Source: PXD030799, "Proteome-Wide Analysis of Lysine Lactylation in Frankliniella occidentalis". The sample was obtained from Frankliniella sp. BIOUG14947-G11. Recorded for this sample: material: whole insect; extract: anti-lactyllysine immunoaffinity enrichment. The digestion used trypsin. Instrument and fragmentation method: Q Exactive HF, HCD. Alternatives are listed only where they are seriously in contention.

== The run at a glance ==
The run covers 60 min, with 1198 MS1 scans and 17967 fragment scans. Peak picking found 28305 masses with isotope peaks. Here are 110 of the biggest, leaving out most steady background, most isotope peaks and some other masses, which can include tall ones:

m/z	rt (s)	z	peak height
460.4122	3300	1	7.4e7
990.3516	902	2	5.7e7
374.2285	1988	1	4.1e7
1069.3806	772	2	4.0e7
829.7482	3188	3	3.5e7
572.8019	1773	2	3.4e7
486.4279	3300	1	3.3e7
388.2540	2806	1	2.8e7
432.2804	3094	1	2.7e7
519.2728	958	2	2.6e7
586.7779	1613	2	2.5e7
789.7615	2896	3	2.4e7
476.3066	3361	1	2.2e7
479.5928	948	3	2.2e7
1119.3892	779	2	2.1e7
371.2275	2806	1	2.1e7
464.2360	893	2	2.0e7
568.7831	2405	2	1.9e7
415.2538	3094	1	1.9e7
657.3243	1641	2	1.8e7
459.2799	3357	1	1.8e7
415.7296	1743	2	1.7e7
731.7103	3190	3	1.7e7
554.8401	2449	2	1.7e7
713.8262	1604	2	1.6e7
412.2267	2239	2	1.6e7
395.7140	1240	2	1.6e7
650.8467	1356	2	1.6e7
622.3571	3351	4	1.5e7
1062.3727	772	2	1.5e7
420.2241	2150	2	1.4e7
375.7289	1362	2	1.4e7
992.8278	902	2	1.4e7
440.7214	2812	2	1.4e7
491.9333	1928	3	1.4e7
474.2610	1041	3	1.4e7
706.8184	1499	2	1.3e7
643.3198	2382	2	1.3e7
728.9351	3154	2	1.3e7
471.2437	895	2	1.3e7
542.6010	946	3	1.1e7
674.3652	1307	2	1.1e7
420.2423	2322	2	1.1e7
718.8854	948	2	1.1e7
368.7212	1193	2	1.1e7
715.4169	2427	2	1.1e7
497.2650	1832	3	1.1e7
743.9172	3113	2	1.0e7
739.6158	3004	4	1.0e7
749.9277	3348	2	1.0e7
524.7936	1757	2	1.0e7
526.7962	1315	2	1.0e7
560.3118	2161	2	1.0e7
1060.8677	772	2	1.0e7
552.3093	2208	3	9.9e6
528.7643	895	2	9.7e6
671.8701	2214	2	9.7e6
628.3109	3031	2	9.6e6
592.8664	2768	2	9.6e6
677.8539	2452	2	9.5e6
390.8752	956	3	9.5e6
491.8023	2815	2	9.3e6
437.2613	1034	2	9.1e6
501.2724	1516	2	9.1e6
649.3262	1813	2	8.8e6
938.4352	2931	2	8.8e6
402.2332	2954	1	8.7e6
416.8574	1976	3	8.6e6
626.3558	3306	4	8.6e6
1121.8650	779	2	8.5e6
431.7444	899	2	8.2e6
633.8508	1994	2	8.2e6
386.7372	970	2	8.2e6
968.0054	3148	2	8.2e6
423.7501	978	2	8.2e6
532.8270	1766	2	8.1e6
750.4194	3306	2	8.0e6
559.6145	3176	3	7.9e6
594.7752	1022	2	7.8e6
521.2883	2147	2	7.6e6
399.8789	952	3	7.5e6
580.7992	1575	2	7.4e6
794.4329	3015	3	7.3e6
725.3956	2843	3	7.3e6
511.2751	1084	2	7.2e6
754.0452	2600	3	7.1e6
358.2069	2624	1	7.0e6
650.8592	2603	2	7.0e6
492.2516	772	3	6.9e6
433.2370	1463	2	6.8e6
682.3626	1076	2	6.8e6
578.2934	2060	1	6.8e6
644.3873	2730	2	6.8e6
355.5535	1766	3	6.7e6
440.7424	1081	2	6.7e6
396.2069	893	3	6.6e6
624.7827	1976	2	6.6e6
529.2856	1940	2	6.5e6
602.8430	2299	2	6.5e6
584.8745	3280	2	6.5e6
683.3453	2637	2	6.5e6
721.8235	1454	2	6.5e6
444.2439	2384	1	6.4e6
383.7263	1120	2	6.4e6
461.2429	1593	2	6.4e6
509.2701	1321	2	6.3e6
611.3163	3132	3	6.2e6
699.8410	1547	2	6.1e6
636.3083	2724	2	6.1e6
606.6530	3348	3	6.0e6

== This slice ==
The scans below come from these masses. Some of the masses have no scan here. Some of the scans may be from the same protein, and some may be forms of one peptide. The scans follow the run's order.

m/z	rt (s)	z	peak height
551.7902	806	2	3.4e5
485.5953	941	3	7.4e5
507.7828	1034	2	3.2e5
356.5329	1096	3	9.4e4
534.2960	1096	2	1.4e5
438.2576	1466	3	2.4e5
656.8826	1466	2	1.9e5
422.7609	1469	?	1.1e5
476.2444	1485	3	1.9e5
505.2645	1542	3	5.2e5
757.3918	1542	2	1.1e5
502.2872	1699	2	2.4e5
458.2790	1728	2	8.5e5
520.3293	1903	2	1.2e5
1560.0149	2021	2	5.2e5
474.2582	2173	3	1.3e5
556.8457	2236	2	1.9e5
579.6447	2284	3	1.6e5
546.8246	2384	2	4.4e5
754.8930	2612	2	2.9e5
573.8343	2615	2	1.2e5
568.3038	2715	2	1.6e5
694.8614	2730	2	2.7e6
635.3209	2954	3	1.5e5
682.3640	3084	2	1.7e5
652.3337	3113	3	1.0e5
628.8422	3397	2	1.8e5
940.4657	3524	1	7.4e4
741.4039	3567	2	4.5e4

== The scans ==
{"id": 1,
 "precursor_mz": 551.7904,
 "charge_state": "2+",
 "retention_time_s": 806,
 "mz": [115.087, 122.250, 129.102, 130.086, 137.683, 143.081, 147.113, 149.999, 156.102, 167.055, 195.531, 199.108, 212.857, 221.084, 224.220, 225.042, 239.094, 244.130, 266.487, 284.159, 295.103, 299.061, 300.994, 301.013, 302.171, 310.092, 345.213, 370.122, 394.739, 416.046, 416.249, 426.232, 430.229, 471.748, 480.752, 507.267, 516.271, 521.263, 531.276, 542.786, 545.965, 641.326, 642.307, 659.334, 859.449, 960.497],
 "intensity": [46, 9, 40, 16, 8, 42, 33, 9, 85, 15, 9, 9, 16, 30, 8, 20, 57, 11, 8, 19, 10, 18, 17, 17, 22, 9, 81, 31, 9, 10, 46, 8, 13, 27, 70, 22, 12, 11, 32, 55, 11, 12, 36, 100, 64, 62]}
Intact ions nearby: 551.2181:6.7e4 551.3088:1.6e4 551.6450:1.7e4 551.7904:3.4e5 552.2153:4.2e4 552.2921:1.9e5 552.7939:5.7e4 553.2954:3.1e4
Identified fragments: y1+ at 147.113, y3+ at 345.213, y4+ at 416.249, y5+ at 531.276, y6+ at 659.334, y7+ at 859.449, y7++ at 430.229, y8+ at 960.497, y8++ at 480.752, y9++ at 516.271, b2+ at 143.081, b3+ at 244.130, y1-H2O+ at 129.102, y1-NH3+ at 130.086, y6-H2O+ at 641.326, y6-NH3+ at 642.307, y8-H2O++ at 471.748, y9-H2O++ at 507.267, b4-H2O+ at 426.232, a2+ at 115.087, prec-H2O++ at 542.786, PT internal at 199.108, TK(lac)-H2O internal at 284.159, TK(lac) internal at 302.171
Peptide: AATK(lac)QDAPTK
ID confidence: 90%
Alternatives: -
From: 60S ribosomal protein L7a (LOC113211551, A0A6J1SXT3, Frankliniella occidentalis)

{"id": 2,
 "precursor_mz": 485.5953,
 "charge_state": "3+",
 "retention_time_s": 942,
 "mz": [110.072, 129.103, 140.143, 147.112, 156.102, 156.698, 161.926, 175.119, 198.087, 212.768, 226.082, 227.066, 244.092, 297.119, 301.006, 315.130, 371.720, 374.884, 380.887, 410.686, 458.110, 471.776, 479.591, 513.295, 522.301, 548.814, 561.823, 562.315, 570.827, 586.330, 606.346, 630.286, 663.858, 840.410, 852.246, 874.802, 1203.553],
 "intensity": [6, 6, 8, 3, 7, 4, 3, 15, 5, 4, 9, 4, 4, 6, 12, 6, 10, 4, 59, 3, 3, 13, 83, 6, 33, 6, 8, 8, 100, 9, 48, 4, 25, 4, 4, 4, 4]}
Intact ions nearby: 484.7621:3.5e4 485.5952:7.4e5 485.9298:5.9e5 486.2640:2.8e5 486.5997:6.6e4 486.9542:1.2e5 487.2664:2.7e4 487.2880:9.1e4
Identified fragments: y1+ at 175.119, y5+ at 586.330, y6++ at 371.720, y7++ at 471.776, y8++ at 522.301, y9++ at 570.827, y9+++ at 380.887, y10++ at 606.346, y11++ at 663.858, b2+ at 244.092, b3+ at 315.130, y8-H2O++ at 513.295, y9-H2O++ at 561.823, y9-NH3++ at 562.315, b2-H2O+ at 226.082, b2-NH3+ at 227.066, b3-H2O+ at 297.119, prec-H2O+++ at 479.591
Peptide: QDAPTK(lac)RPNTVR
ID confidence: 90%
Alternatives: -
From: 60S ribosomal protein L7a (LOC113211551, A0A6J1SXT3, Frankliniella occidentalis)

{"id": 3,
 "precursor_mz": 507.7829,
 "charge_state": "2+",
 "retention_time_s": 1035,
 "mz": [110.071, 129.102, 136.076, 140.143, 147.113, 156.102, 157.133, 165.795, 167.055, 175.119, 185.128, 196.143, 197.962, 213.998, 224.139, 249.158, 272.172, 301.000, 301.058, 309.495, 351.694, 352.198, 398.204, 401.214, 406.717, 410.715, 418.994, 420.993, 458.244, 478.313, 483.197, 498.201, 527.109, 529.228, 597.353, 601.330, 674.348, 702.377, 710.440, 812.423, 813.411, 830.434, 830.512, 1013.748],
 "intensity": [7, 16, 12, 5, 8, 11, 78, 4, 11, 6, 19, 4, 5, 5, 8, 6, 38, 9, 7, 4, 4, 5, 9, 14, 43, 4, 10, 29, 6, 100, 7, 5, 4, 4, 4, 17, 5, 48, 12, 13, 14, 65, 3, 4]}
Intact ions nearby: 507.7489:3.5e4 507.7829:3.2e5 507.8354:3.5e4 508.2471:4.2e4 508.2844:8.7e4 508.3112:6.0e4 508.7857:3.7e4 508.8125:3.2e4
Identified fragments: y1+ at 175.119, y2+ at 272.172, y3+ at 401.214, y4+ at 601.330, y5+ at 702.377, y5++ at 351.694, y6+ at 830.434, b2+ at 185.128, y6-H2O+ at 812.423, y6-NH3+ at 813.411, y6-H2O++ at 406.717, a2+ at 157.133
Peptide: AIQTK(lac)EPR
ID confidence: 90%
Alternatives: -
From: Probable 26S proteasome non-ATPase regulatory subunit 3 (LOC113204036, A0A6J1S2H5, Frankliniella occidentalis)

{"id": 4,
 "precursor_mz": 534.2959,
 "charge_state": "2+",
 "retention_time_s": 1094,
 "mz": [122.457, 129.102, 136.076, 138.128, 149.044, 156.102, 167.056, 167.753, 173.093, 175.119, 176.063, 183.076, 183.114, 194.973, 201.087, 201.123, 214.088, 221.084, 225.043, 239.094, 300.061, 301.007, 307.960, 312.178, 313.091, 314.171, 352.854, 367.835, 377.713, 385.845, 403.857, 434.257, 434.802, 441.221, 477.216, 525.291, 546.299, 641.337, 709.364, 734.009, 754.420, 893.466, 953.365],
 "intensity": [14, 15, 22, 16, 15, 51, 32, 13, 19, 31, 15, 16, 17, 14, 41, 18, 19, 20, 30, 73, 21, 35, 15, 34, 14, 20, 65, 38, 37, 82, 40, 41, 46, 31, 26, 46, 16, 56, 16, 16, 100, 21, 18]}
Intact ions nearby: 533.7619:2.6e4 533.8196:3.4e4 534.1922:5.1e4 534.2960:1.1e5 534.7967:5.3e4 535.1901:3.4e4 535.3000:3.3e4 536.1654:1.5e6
Identified fragments: y1+ at 175.119, y2+ at 312.178, y3+ at 441.221, y4+ at 641.337, y5+ at 754.420, y5++ at 377.713, y6++ at 434.257, b2+ at 201.087, b3+ at 314.171, b7+ at 893.466, b2-H2O+ at 183.076, a2+ at 173.093, prec-H2O++ at 525.291
Peptide: EAILK(lac)EHR
ID confidence: 90%
Alternatives: -
From: V-type proton ATPase subunit H (LOC113218398, A0A6J1TNY5, Frankliniella occidentalis)

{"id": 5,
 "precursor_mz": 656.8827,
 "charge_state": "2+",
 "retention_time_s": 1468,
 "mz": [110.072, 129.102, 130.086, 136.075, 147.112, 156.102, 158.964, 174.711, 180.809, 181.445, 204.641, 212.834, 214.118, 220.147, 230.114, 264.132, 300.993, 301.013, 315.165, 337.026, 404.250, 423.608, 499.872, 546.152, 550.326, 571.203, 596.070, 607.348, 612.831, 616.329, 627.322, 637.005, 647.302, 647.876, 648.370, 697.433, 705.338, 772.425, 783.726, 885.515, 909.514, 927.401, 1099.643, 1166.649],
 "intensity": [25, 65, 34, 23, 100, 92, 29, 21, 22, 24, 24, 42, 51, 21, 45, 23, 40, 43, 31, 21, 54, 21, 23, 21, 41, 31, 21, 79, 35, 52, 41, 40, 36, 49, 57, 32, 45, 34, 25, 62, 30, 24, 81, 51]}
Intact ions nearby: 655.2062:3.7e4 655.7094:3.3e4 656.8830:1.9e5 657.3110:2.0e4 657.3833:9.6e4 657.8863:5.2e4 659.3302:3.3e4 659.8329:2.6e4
Identified fragments: y1+ at 147.112, y3+ at 404.250, y5+ at 616.329, y6+ at 772.425, y7+ at 885.515, y9+ at 1099.643, y9++ at 550.326, y10++ at 607.348, b2+ at 214.118, b3+ at 315.165, b6+ at 697.433, b8+ at 909.514, b10+ at 1166.649, y1-H2O+ at 129.102, y1-NH3+ at 130.086, prec-H2O++ at 647.876, prec-NH3++ at 648.370
Peptide: VNTLIRPDGK(lac)K
ID confidence: 90%
Alternatives: -
From: 60S ribosomal protein L23a (LOC113206038, A0A6J1SEI7, Frankliniella occidentalis)

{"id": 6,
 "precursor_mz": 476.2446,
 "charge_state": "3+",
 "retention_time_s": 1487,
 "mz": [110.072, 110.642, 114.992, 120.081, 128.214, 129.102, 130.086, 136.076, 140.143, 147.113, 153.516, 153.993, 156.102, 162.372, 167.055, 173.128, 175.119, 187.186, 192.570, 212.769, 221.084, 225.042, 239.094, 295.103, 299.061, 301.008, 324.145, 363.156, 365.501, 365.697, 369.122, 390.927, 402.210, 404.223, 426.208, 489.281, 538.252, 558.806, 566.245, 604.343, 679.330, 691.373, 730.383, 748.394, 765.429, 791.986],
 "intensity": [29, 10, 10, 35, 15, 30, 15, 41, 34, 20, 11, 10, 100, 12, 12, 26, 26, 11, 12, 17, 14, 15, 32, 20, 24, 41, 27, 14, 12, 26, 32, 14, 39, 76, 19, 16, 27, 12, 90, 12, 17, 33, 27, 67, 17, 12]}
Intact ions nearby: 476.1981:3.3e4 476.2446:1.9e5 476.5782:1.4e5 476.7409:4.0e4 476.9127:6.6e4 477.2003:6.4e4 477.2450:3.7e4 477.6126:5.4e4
Identified fragments: y1+ at 175.119, y4+ at 404.223, y5+ at 604.343, y6+ at 691.373, y7+ at 748.394, b2+ at 324.145, b6+ at 566.245, b7+ at 679.330, y7-H2O+ at 730.383, y7-H2O++ at 365.697, b3-H2O+ at 363.156, a6+ at 538.252, immonium H at 110.072
Peptide: HWGGGALGSK(lac)SAAR
ID confidence: 75%
Alternatives: -
From: 60S ribosomal protein L7a (LOC113211551, A0A6J1SXT3, Frankliniella occidentalis), if the peptide is right

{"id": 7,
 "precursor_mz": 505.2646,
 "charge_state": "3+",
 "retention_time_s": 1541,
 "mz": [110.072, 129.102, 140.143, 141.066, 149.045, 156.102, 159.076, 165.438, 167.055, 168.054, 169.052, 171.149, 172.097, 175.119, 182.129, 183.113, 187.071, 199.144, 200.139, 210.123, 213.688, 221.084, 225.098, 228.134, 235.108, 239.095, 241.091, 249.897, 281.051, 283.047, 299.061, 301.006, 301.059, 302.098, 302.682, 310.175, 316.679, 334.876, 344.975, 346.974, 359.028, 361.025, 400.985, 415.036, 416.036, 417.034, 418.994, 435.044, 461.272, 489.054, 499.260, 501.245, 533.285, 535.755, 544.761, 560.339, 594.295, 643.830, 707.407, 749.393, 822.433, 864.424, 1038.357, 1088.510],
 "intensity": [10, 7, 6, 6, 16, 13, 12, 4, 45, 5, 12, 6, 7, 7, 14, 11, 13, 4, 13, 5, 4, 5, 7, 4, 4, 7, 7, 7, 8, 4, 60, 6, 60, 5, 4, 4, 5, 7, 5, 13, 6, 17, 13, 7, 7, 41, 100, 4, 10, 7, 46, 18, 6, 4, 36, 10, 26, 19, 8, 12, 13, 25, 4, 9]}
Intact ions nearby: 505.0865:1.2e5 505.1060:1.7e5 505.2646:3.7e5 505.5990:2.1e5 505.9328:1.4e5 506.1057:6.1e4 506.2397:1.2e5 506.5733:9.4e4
Identified fragments: y1+ at 175.119, y5+ at 749.393, y6+ at 864.424, y7++ at 501.245, y8+ at 1088.510, y8++ at 544.761, y9++ at 594.295, y10++ at 643.830, b2+ at 228.134, y8-H2O++ at 535.755, b2-H2O+ at 210.123, b3-NH3+ at 310.175, b6-H2O++ at 316.679, a2+ at 200.139, prec-H2O+++ at 499.260, immonium H at 110.072
Peptide: QVVVSHDK(lac)NLM(ox)R
ID confidence: 85%
Alternatives: -
From: Lysophospholipase D GDPD1-like (LOC113215327, A0A6J1TIS1, Frankliniella occidentalis)

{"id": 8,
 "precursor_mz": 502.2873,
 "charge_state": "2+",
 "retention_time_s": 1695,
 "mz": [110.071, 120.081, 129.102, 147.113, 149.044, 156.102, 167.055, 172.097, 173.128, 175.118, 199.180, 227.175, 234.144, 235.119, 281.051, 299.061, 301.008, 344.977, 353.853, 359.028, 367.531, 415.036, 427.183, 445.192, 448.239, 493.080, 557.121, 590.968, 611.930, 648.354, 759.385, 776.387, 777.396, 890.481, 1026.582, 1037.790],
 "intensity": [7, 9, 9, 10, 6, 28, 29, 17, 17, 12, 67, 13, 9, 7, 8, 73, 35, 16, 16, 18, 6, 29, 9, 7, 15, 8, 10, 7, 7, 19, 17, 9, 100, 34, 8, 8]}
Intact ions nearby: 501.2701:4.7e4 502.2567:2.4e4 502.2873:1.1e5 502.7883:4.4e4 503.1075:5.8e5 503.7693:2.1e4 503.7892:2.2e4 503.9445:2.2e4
Identified fragments: y1+ at 147.113, y2+ at 234.144, y5+ at 648.354, y6+ at 777.396, y7+ at 890.481, b2+ at 227.175, y1-H2O+ at 129.102, y6-H2O+ at 759.385, a2+ at 199.180
Peptide: LIEVEK(cm)SK
ID confidence: 70%
Alternatives: -
From: Ribosome-binding protein 1 isoform X1 (LOC113213819, A0A6J1T5C0, Frankliniella occidentalis), if the peptide is right

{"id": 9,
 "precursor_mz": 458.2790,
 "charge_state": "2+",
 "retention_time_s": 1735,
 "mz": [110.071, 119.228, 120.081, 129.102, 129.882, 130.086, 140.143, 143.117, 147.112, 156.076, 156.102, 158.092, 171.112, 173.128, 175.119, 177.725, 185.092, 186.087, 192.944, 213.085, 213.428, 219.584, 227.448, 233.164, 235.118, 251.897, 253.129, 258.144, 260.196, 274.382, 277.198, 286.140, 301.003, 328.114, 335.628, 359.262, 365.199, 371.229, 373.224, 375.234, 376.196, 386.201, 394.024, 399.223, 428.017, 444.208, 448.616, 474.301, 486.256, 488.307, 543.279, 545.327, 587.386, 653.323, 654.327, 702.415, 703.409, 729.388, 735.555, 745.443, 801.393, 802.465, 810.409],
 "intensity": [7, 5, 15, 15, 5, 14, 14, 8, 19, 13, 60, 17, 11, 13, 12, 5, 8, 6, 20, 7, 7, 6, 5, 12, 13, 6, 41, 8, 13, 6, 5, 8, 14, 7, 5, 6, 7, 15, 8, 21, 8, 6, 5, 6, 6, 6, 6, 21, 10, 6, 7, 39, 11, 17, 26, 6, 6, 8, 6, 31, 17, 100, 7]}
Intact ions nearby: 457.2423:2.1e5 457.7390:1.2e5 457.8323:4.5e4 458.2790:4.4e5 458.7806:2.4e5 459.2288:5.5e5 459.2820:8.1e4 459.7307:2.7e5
Identified fragments: y1+ at 147.112, y2+ at 260.196, y3+ at 359.262, y4+ at 488.307, y5+ at 545.327, y6+ at 745.443, y6++ at 373.224, y7+ at 802.465, b2+ at 171.112, b3+ at 371.229, y1-H2O+ at 129.102, y1-NH3+ at 130.086, a2+ at 143.117, GEV internal at 286.140, GEVI internal at 399.223, GK(lac)GE internal at 444.208, K(lac)GEV internal at 486.256
Peptide: LGK(lac)GEVIK
ID confidence: 90%
Alternatives: -
From: peptidylprolyl isomerase (LOC113218036, A0A6J1TKD1, Frankliniella occidentalis)

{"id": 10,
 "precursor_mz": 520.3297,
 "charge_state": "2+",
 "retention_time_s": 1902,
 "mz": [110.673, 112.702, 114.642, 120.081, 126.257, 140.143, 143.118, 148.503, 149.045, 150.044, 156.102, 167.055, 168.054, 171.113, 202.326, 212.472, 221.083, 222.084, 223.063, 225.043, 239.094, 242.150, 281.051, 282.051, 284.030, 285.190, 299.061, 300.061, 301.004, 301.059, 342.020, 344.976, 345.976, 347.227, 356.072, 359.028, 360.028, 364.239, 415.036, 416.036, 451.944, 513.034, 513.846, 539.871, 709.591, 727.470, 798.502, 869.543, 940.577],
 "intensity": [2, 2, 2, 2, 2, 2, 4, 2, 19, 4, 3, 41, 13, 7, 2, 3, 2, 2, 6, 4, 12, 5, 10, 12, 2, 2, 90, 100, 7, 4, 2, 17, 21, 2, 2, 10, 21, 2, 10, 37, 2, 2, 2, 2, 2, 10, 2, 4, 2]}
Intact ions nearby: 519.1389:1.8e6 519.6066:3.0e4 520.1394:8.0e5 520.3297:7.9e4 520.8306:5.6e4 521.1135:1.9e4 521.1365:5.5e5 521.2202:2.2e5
Identified fragments: y2+ at 347.227, y6+ at 727.470, y6++ at 364.239, y7+ at 798.502, y8+ at 869.543, y9+ at 940.577, b2+ at 171.113, b3+ at 242.150, a2+ at 143.118
Peptide: VAAAPLAVK(lac)K
ID confidence: 30%
Alternatives: VAAAPLAVKK(lac), probability 10%
The fragments leave the site open.
From: 60S ribosomal protein L7a (LOC113211551, A0A6J1SXT3, Frankliniella occidentalis), if the peptide is right

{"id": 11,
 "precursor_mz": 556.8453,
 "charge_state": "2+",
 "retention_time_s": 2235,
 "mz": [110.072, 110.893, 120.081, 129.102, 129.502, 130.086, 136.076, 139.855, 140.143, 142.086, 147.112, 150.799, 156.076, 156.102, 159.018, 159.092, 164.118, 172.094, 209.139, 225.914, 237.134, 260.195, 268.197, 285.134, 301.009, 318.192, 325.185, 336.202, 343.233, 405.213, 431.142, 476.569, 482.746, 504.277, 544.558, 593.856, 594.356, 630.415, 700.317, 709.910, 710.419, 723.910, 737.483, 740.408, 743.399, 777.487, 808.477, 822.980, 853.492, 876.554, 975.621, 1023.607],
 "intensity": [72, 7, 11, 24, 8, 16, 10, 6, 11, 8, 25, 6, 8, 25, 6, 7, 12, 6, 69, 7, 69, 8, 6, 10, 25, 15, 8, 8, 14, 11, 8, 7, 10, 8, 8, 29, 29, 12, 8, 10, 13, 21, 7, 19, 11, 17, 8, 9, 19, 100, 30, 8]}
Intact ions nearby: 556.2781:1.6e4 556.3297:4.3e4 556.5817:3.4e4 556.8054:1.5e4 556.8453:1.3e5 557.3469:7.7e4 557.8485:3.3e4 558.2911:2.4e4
Identified fragments: y1+ at 147.112, y2+ at 260.195, y5+ at 630.415, y6+ at 777.487, y7+ at 876.554, y8+ at 975.621, b2+ at 237.134, b3+ at 336.202, b6+ at 740.408, b7+ at 853.492, y1-H2O+ at 129.102, y1-NH3+ at 130.086, b3-H2O+ at 318.192, a2+ at 209.139, FGK(lac) internal at 405.213, VFGK(lac) internal at 504.277, immonium H at 110.072, immonium F at 120.081
Peptide: HVVFGK(lac)IIK
ID confidence: 90%
Alternatives: -
From: Peptidyl-prolyl cis-trans isomerase (LOC113209968, A0A6J1SRT3, Frankliniella occidentalis)

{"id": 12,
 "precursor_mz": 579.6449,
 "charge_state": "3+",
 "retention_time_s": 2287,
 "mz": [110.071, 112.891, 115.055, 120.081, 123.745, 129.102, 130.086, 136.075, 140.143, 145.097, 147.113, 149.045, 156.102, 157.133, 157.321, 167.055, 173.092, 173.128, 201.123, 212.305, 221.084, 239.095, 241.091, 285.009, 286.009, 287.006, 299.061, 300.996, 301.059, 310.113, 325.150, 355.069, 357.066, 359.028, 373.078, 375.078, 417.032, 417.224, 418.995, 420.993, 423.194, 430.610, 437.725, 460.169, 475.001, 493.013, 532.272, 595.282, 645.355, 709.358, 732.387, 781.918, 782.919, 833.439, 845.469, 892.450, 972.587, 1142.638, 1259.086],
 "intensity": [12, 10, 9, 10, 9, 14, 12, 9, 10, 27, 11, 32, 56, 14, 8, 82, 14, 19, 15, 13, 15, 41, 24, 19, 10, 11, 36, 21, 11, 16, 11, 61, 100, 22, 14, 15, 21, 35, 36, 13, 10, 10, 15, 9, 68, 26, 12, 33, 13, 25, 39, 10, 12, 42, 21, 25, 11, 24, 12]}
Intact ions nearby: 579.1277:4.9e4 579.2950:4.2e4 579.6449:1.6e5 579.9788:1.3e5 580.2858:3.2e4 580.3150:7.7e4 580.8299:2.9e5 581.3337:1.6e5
Identified fragments: y1+ at 147.113, y4+ at 532.272, y5+ at 645.355, y6+ at 732.387, y7+ at 845.469, y9+ at 1142.638, y13++ at 782.919, y14++ at 833.439, b2+ at 173.092, b6+ at 595.282, b8+ at 892.450, y1-H2O+ at 129.102, y1-NH3+ at 130.086, b8-H2O++ at 437.725, a2+ at 145.097, GDH internal at 310.113, GDHL internal at 423.194, immonium H at 110.071
Peptide: ATGDHLPK(lac)LSLEQQK
ID confidence: 90%
Alternatives: -
From: Flexible cuticle protein 12-like (LOC127751047, A0A9C6X6H5, Frankliniella occidentalis)

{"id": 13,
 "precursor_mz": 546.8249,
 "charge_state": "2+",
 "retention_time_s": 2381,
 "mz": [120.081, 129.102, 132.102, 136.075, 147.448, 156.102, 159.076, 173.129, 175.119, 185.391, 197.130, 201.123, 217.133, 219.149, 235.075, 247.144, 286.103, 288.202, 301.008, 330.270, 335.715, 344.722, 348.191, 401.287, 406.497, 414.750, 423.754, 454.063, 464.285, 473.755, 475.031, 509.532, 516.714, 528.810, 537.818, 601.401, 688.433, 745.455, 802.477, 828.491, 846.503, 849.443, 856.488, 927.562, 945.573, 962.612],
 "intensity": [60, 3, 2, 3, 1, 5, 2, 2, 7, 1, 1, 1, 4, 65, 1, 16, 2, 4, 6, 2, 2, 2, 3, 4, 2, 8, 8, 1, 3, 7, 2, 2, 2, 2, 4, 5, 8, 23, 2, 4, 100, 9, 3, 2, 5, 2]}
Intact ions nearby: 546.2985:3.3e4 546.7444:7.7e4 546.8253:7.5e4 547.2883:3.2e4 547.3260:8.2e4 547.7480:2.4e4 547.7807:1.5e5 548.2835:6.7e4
Identified fragments: y1+ at 175.119, y2+ at 288.202, y3+ at 401.287, y4+ at 601.401, y5+ at 688.433, y5++ at 344.722, y6+ at 745.455, y7+ at 846.503, y7++ at 423.754, y8+ at 945.573, b2+ at 247.144, b3+ at 348.191, y5-H2O++ at 335.715, y7-H2O+ at 828.491, y7-H2O++ at 414.750, y8-H2O+ at 927.562, y8-H2O++ at 464.285, a2+ at 219.149, prec-H2O++ at 537.818, TG internal at 159.076, VT-CO internal at 173.129, VT internal at 201.123, immonium F at 120.081
Peptide: FVTGSK(lac)ILR
ID confidence: 90%
Alternatives: -
From: Small ribosomal subunit protein uS15 (LOC113207411, A0A9C6U065, Frankliniella occidentalis)

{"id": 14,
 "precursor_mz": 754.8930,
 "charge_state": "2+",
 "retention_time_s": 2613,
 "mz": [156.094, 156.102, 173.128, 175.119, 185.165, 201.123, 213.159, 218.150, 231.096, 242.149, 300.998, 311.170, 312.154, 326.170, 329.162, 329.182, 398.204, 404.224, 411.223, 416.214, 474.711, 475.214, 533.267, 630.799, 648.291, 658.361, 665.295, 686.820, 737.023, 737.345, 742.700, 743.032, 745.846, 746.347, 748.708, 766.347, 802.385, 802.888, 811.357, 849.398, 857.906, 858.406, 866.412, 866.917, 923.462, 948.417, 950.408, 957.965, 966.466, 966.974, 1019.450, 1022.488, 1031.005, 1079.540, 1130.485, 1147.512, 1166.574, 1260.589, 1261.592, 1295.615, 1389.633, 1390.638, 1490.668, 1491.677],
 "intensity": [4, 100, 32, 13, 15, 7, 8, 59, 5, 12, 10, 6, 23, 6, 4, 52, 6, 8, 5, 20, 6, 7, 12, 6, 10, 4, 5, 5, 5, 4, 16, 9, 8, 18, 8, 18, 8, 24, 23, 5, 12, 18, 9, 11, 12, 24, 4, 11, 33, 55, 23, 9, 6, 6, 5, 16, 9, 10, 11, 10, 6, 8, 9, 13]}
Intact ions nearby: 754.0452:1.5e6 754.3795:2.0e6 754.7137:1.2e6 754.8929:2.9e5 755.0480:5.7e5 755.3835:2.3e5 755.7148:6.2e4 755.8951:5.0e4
Identified fragments: y1+ at 175.119, y5+ at 665.295, y6+ at 766.347, y7+ at 966.466, y8+ at 1079.540, y9+ at 1166.574, y10+ at 1295.615, b2+ at 213.159, y7-NH3++ at 475.214, b4-H2O+ at 411.223, a2+ at 185.165
Peptide: LVESIK(lac)TNFNDR as its M+1 isotope
ID confidence: 40%
Alternatives: -
From: 60S ribosomal protein L7a (LOC113211551, A0A6J1SXT3, Frankliniella occidentalis), if the peptide is right

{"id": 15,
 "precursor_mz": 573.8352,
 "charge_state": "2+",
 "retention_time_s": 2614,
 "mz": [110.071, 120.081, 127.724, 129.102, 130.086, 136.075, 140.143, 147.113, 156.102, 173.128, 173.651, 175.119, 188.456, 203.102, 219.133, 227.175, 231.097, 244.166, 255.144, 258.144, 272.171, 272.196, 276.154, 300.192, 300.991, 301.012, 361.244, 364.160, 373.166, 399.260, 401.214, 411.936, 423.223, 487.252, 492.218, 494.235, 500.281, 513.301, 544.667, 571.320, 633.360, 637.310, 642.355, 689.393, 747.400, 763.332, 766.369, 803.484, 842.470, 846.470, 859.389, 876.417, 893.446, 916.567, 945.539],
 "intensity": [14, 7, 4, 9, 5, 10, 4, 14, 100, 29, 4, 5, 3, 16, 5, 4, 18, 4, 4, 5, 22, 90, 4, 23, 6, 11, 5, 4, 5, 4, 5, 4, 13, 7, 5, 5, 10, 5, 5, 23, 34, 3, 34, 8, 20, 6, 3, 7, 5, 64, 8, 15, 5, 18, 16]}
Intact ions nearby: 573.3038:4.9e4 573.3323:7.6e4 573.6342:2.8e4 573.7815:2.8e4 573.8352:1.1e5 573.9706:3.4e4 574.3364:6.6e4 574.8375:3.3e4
Identified fragments: y1+ at 147.113, y2+ at 276.154, y3+ at 423.223, y5+ at 633.360, y6+ at 747.400, y7+ at 846.470, y8+ at 945.539, b2+ at 300.192, b3+ at 399.260, b4+ at 513.301, b8++ at 500.281, y1-H2O+ at 129.102, y1-NH3+ at 130.086, y2-H2O+ at 258.144, a1+ at 173.128, a2+ at 272.196, PLFE internal at 487.252, immonium F at 120.081
Peptide: K(lac)VVNPLFEK as its M+1 isotope
ID confidence: 90%
Alternatives: -
From: 60S ribosomal protein L7a (LOC113211551, A0A6J1SXT3, Frankliniella occidentalis)

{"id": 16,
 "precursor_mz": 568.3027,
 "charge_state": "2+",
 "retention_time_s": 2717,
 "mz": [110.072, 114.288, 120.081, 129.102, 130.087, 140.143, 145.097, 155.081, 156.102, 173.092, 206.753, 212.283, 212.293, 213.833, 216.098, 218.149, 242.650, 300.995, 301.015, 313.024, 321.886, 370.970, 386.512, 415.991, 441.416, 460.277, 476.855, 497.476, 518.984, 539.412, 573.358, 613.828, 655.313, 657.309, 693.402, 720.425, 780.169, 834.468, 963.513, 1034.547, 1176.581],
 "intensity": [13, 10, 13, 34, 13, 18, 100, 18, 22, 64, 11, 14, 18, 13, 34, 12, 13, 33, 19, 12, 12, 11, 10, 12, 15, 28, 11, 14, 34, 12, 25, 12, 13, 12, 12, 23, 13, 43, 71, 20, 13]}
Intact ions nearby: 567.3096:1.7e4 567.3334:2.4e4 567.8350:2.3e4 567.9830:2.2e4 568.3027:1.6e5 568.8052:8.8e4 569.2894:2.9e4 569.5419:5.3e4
Identified fragments: y2+ at 218.149, y4+ at 460.277, y5+ at 573.358, y6+ at 720.425, y7+ at 834.468, y8+ at 963.513, y9+ at 1034.547, b2+ at 173.092, y1-H2O+ at 129.102, y1-NH3+ at 130.087, b2-H2O+ at 155.081, a2+ at 145.097, immonium F at 120.081
Peptide: TAENFIELAK
ID confidence: 99%
Alternatives: -
From: Peptidyl-prolyl cis-trans isomerase (LOC113209968, A0A6J1SRT3, Frankliniella occidentalis)

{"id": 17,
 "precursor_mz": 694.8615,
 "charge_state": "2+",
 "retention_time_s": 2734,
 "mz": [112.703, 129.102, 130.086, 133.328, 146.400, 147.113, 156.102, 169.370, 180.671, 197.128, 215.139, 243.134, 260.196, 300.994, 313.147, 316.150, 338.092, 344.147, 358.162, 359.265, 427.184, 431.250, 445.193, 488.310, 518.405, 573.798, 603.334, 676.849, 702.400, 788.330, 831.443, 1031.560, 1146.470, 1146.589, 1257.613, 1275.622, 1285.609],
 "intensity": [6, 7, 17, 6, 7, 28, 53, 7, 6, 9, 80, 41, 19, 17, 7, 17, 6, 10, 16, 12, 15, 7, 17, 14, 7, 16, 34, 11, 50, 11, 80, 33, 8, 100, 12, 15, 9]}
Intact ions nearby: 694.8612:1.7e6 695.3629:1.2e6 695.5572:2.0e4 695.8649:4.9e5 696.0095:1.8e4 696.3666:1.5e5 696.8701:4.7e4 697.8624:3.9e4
Identified fragments: y1+ at 147.113, y2+ at 260.196, y3+ at 359.265, y4+ at 488.310, y5+ at 603.334, y6+ at 702.400, y7+ at 831.443, y8+ at 1031.560, y9+ at 1146.589, y9++ at 573.798, y10+ at 1275.622, b2+ at 243.134, b3+ at 358.162, y1-H2O+ at 129.102, y1-NH3+ at 130.086, y10-H2O+ at 1257.613, a2+ at 215.139, DK(lac) internal at 316.150, EVD internal at 344.147, EDK(lac)-H2O internal at 427.184, EDK(lac) internal at 445.193
Peptide: LEDK(lac)EVDEVLK
ID confidence: 90%
Alternatives: -
From: Myosin light chain alkali (LOC113218128, A0A6J1TKV3, Frankliniella occidentalis)

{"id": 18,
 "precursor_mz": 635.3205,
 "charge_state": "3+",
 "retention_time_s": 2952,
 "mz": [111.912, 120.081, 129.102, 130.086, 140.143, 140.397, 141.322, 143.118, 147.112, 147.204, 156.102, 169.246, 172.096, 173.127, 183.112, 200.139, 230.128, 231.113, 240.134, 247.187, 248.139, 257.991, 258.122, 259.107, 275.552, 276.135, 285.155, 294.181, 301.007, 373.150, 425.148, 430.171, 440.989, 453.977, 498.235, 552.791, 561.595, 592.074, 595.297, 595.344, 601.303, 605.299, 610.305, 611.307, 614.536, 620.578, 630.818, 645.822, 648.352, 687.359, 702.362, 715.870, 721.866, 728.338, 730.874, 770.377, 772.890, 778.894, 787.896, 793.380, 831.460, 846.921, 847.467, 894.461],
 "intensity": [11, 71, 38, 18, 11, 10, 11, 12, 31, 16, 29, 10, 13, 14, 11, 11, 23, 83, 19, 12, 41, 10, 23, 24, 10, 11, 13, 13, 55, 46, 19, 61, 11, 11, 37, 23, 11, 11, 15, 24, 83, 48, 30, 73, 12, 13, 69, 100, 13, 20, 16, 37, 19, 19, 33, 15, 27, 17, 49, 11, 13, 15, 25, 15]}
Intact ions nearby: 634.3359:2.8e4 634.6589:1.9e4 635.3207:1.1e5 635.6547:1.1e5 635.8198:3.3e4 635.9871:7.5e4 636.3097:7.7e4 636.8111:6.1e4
Identified fragments: no ion series assigned
Peptide: unidentified

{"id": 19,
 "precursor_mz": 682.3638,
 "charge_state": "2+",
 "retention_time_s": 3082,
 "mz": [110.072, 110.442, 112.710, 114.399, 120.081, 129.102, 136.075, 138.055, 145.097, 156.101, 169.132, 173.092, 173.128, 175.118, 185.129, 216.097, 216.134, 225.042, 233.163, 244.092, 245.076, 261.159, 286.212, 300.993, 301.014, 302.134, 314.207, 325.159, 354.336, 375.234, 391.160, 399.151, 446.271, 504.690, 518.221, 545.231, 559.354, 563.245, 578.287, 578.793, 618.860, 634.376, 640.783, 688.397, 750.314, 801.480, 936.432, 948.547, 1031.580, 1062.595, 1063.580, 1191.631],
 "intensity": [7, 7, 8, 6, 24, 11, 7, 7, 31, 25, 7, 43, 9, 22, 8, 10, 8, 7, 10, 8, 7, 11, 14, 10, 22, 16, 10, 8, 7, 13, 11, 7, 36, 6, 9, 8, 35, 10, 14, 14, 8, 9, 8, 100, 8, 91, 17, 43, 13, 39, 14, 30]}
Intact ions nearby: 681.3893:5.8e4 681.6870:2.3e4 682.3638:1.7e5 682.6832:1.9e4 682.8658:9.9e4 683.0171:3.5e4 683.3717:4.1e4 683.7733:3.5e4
Relative to scan 16, the neutral mass is about 228.12 Da heavier. The peaks in common include that scan's b2+. Shifted by that mass: scan 16's y2+ to 446.271 (y3+ here), y4+ to 688.397 (y5+ here), y5+ to 801.480 (y6+ here), y6+ to 948.547 (y7+ here), y7+ to 1062.595 (y8+ here).
Identified fragments: y1+ at 175.118, y2+ at 375.234, y3+ at 446.271, y4+ at 559.354, y5+ at 688.397, y6+ at 801.480, y7+ at 948.547, y8+ at 1062.595, y9+ at 1191.631, b2+ at 173.092, b3+ at 302.134, b5+ at 563.245, b4-NH3+ at 399.151, b5-H2O+ at 545.231, a2+ at 145.097, LA internal at 185.129, EN-CO internal at 216.097, FI-CO internal at 233.163, EN internal at 244.092, FI internal at 261.159, ENF internal at 391.160, immonium F at 120.081
Peptide: TAENFIELAK(lac)R
ID confidence: 90%
Alternatives: -
From: Peptidyl-prolyl cis-trans isomerase (LOC113209968, A0A6J1SRT3, Frankliniella occidentalis)

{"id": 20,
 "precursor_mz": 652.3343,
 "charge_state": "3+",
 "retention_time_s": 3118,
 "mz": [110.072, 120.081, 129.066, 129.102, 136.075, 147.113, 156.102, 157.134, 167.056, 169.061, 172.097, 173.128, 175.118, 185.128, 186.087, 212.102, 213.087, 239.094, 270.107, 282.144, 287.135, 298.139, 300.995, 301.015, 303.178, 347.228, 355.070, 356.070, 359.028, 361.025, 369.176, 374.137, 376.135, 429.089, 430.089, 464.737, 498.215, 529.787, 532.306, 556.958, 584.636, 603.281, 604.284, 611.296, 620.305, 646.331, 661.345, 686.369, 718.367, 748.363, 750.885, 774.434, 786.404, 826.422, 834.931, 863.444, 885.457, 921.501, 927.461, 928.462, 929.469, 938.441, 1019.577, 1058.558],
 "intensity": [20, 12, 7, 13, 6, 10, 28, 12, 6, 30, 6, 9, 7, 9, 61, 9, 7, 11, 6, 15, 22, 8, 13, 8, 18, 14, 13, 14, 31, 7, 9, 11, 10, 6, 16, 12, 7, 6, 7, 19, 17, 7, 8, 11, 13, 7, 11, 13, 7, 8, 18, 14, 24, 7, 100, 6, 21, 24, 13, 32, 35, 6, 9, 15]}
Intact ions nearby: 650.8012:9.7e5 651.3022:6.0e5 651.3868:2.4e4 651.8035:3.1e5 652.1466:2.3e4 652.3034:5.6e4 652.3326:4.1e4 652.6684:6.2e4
Identified fragments: y1+ at 147.113, y2+ at 347.228, y4+ at 532.306, y5+ at 661.345, y6+ at 774.434, y7+ at 921.501, y8+ at 1058.558, y8++ at 529.787, y11++ at 686.369, y12++ at 750.885, y13++ at 786.404, y14++ at 834.931, y14+++ at 556.958, y15++ at 885.457, b2+ at 186.087, b3+ at 287.135, y1-H2O+ at 129.102, y14-NH3++ at 826.422, b2-NH3+ at 169.061, b3-NH3+ at 270.107, prec-H2O+++ at 646.331, PAE internal at 298.139, PAEA internal at 369.176, PAEAE internal at 498.215, immonium H at 110.072, immonium F at 120.081
Peptide: GQTPAEAELHFLENAK(lac)K
ID confidence: 90%
Alternatives: -
From: Moesin/ezrin/radixin homolog 1 (LOC113218181, A0A6J1TN28, Frankliniella occidentalis)

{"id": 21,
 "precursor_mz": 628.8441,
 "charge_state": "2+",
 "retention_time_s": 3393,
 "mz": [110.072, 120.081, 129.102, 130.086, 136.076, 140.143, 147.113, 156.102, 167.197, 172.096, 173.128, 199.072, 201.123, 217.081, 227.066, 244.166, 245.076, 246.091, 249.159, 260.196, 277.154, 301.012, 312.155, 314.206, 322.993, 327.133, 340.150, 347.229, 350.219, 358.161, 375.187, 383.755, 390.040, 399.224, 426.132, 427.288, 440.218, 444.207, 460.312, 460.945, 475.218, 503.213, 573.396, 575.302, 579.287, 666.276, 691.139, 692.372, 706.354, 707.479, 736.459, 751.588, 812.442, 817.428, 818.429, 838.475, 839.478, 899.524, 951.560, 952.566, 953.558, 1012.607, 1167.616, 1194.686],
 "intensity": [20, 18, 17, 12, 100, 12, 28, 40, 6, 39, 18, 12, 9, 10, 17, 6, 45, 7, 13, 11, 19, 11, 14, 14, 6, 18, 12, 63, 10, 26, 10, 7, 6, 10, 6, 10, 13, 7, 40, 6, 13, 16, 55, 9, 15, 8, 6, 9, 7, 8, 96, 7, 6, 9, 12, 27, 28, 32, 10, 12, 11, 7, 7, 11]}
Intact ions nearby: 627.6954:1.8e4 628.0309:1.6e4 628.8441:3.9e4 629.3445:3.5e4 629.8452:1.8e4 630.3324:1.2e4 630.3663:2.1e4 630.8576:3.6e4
Identified fragments: y1+ at 147.113, y2+ at 347.229, y3+ at 460.312, y4+ at 573.396, y5+ at 736.459, y6+ at 899.524, y7+ at 1012.607, b2+ at 245.076, b3+ at 358.161, y1-H2O+ at 129.102, y1-NH3+ at 130.086, b2-H2O+ at 227.066, b3-H2O+ at 340.150, b4-H2O+ at 503.213, b5-H2O+ at 666.276, a2+ at 217.081, LY-CO internal at 249.159, LY internal at 277.154, IK(lac) internal at 314.206, YY internal at 327.133, LIK(lac) internal at 427.288, LYY internal at 440.218, immonium Y at 136.076
Peptide: EDLYYLIK(lac)K
ID confidence: 90%
Alternatives: -
From: Small ribosomal subunit protein uS15 (LOC113207411, A0A9C6U065, Frankliniella occidentalis)

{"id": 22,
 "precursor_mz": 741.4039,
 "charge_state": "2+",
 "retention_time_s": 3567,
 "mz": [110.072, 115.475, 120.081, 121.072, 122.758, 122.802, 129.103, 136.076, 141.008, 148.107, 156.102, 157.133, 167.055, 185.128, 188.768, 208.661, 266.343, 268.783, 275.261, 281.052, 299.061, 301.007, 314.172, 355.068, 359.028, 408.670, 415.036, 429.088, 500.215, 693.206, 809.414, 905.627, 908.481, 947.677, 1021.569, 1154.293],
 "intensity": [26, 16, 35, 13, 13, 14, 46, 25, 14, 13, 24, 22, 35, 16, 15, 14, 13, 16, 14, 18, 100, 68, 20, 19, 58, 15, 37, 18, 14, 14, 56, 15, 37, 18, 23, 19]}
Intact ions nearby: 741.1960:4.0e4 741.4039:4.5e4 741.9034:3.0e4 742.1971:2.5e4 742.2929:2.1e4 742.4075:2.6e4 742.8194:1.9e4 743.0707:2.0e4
Identified fragments: y7+ at 809.414, y8+ at 908.481, y9+ at 1021.569, b2+ at 185.128, b3+ at 314.172, y1-H2O+ at 129.103, a2+ at 157.133, immonium F at 120.081
Peptide: IAEFLVGFSNK(lac)GK
ID confidence: 35%
Alternatives: -
From: Translocon-associated protein subunit alpha (LOC113207308, A0A6J1SJT9, Frankliniella occidentalis), if the peptide is right

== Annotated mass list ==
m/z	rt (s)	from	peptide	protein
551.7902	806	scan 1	AATK(lac)QDAPTK	60S ribosomal protein L7a (A0A6J1SXT3)
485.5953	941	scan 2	QDAPTK(lac)RPNTVR	60S ribosomal protein L7a (A0A6J1SXT3)
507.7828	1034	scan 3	AIQTK(lac)EPR	Probable 26S proteasome non-ATPase regulatory subunit 3 (A0A6J1S2H5)
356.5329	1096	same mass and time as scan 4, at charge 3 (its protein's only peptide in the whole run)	EAILK(lac)EHR	V-type proton ATPase subunit H (A0A6J1TNY5) (rests on one peptide)
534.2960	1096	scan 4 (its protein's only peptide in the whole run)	EAILK(lac)EHR	V-type proton ATPase subunit H (A0A6J1TNY5) (rests on one peptide)
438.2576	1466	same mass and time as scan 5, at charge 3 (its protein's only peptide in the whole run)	VNTLIRPDGK(lac)K	60S ribosomal protein L23a (A0A6J1SEI7) (rests on one peptide)
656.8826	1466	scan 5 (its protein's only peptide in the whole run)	VNTLIRPDGK(lac)K	60S ribosomal protein L23a (A0A6J1SEI7) (rests on one peptide)
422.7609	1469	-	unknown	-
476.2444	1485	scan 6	HWGGGALGSK(lac)SAAR (uncertain)	60S ribosomal protein L7a (A0A6J1SXT3), if the peptide is right
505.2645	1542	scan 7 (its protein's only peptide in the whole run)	QVVVSHDK(lac)NLM(ox)R	Lysophospholipase D GDPD1-like (A0A6J1TIS1) (rests on one peptide)
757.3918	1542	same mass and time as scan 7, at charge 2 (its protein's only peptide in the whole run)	QVVVSHDK(lac)NLM(ox)R	Lysophospholipase D GDPD1-like (A0A6J1TIS1) (rests on one peptide)
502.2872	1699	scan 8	LIEVEK(cm)SK (uncertain)	Ribosome-binding protein 1 isoform X1 (A0A6J1T5C0), if the peptide is right
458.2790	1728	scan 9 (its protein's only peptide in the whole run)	LGK(lac)GEVIK	peptidylprolyl isomerase (A0A6J1TKD1) (rests on one peptide)
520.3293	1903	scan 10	VAAAPLAVK(lac)K (only a guess)	60S ribosomal protein L7a (A0A6J1SXT3), if the peptide is right
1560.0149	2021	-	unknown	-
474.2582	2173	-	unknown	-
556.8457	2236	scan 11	HVVFGK(lac)IIK	Peptidyl-prolyl cis-trans isomerase (A0A6J1SRT3)
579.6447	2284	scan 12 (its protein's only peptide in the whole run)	ATGDHLPK(lac)LSLEQQK	Flexible cuticle protein 12-like (A0A9C6X6H5) (rests on one peptide)
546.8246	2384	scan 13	FVTGSK(lac)ILR	Small ribosomal subunit protein uS15 (A0A9C6U065)
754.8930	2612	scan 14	LVESIK(lac)TNFNDR as its M+1 isotope (only a guess)	60S ribosomal protein L7a (A0A6J1SXT3), if the peptide is right
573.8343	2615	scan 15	K(lac)VVNPLFEK as its M+1 isotope	60S ribosomal protein L7a (A0A6J1SXT3)
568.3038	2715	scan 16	TAENFIELAK	Peptidyl-prolyl cis-trans isomerase (A0A6J1SRT3)
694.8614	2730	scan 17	LEDK(lac)EVDEVLK	Myosin light chain alkali (A0A6J1TKV3)
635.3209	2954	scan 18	unknown	-
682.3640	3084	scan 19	TAENFIELAK(lac)R	Peptidyl-prolyl cis-trans isomerase (A0A6J1SRT3)
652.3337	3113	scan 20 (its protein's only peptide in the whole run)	GQTPAEAELHFLENAK(lac)K	Moesin/ezrin/radixin homolog 1 (A0A6J1TN28) (rests on one peptide)
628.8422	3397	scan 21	EDLYYLIK(lac)K	Small ribosomal subunit protein uS15 (A0A9C6U065)
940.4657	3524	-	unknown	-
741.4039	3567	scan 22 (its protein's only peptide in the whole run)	IAEFLVGFSNK(lac)GK (only a guess)	Translocon-associated protein subunit alpha (A0A6J1SJT9), if the peptide is right (rests on one peptide)

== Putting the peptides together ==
- Scans 1, 2 and 15: 3 peptides of 60S ribosomal protein L7a (LOC113211551, A0A6J1SXT3, Frankliniella occidentalis). These scans cover residues 28-36 and 124-139 of its 268 residues. Scans 6, 10 and 14 may belong here too.
- Scans 11, 16 and 19: 3 peptides of Peptidyl-prolyl cis-trans isomerase (LOC113209968, A0A6J1SRT3, Frankliniella occidentalis). These scans cover residues 66-76 and 160-168 of its 214 residues.
- Scans 13 and 21: 2 peptides of Small ribosomal subunit protein uS15 (LOC113207411, A0A9C6U065, Frankliniella occidentalis). These scans cover residues 65-73 and 86-94 of its 151 residues.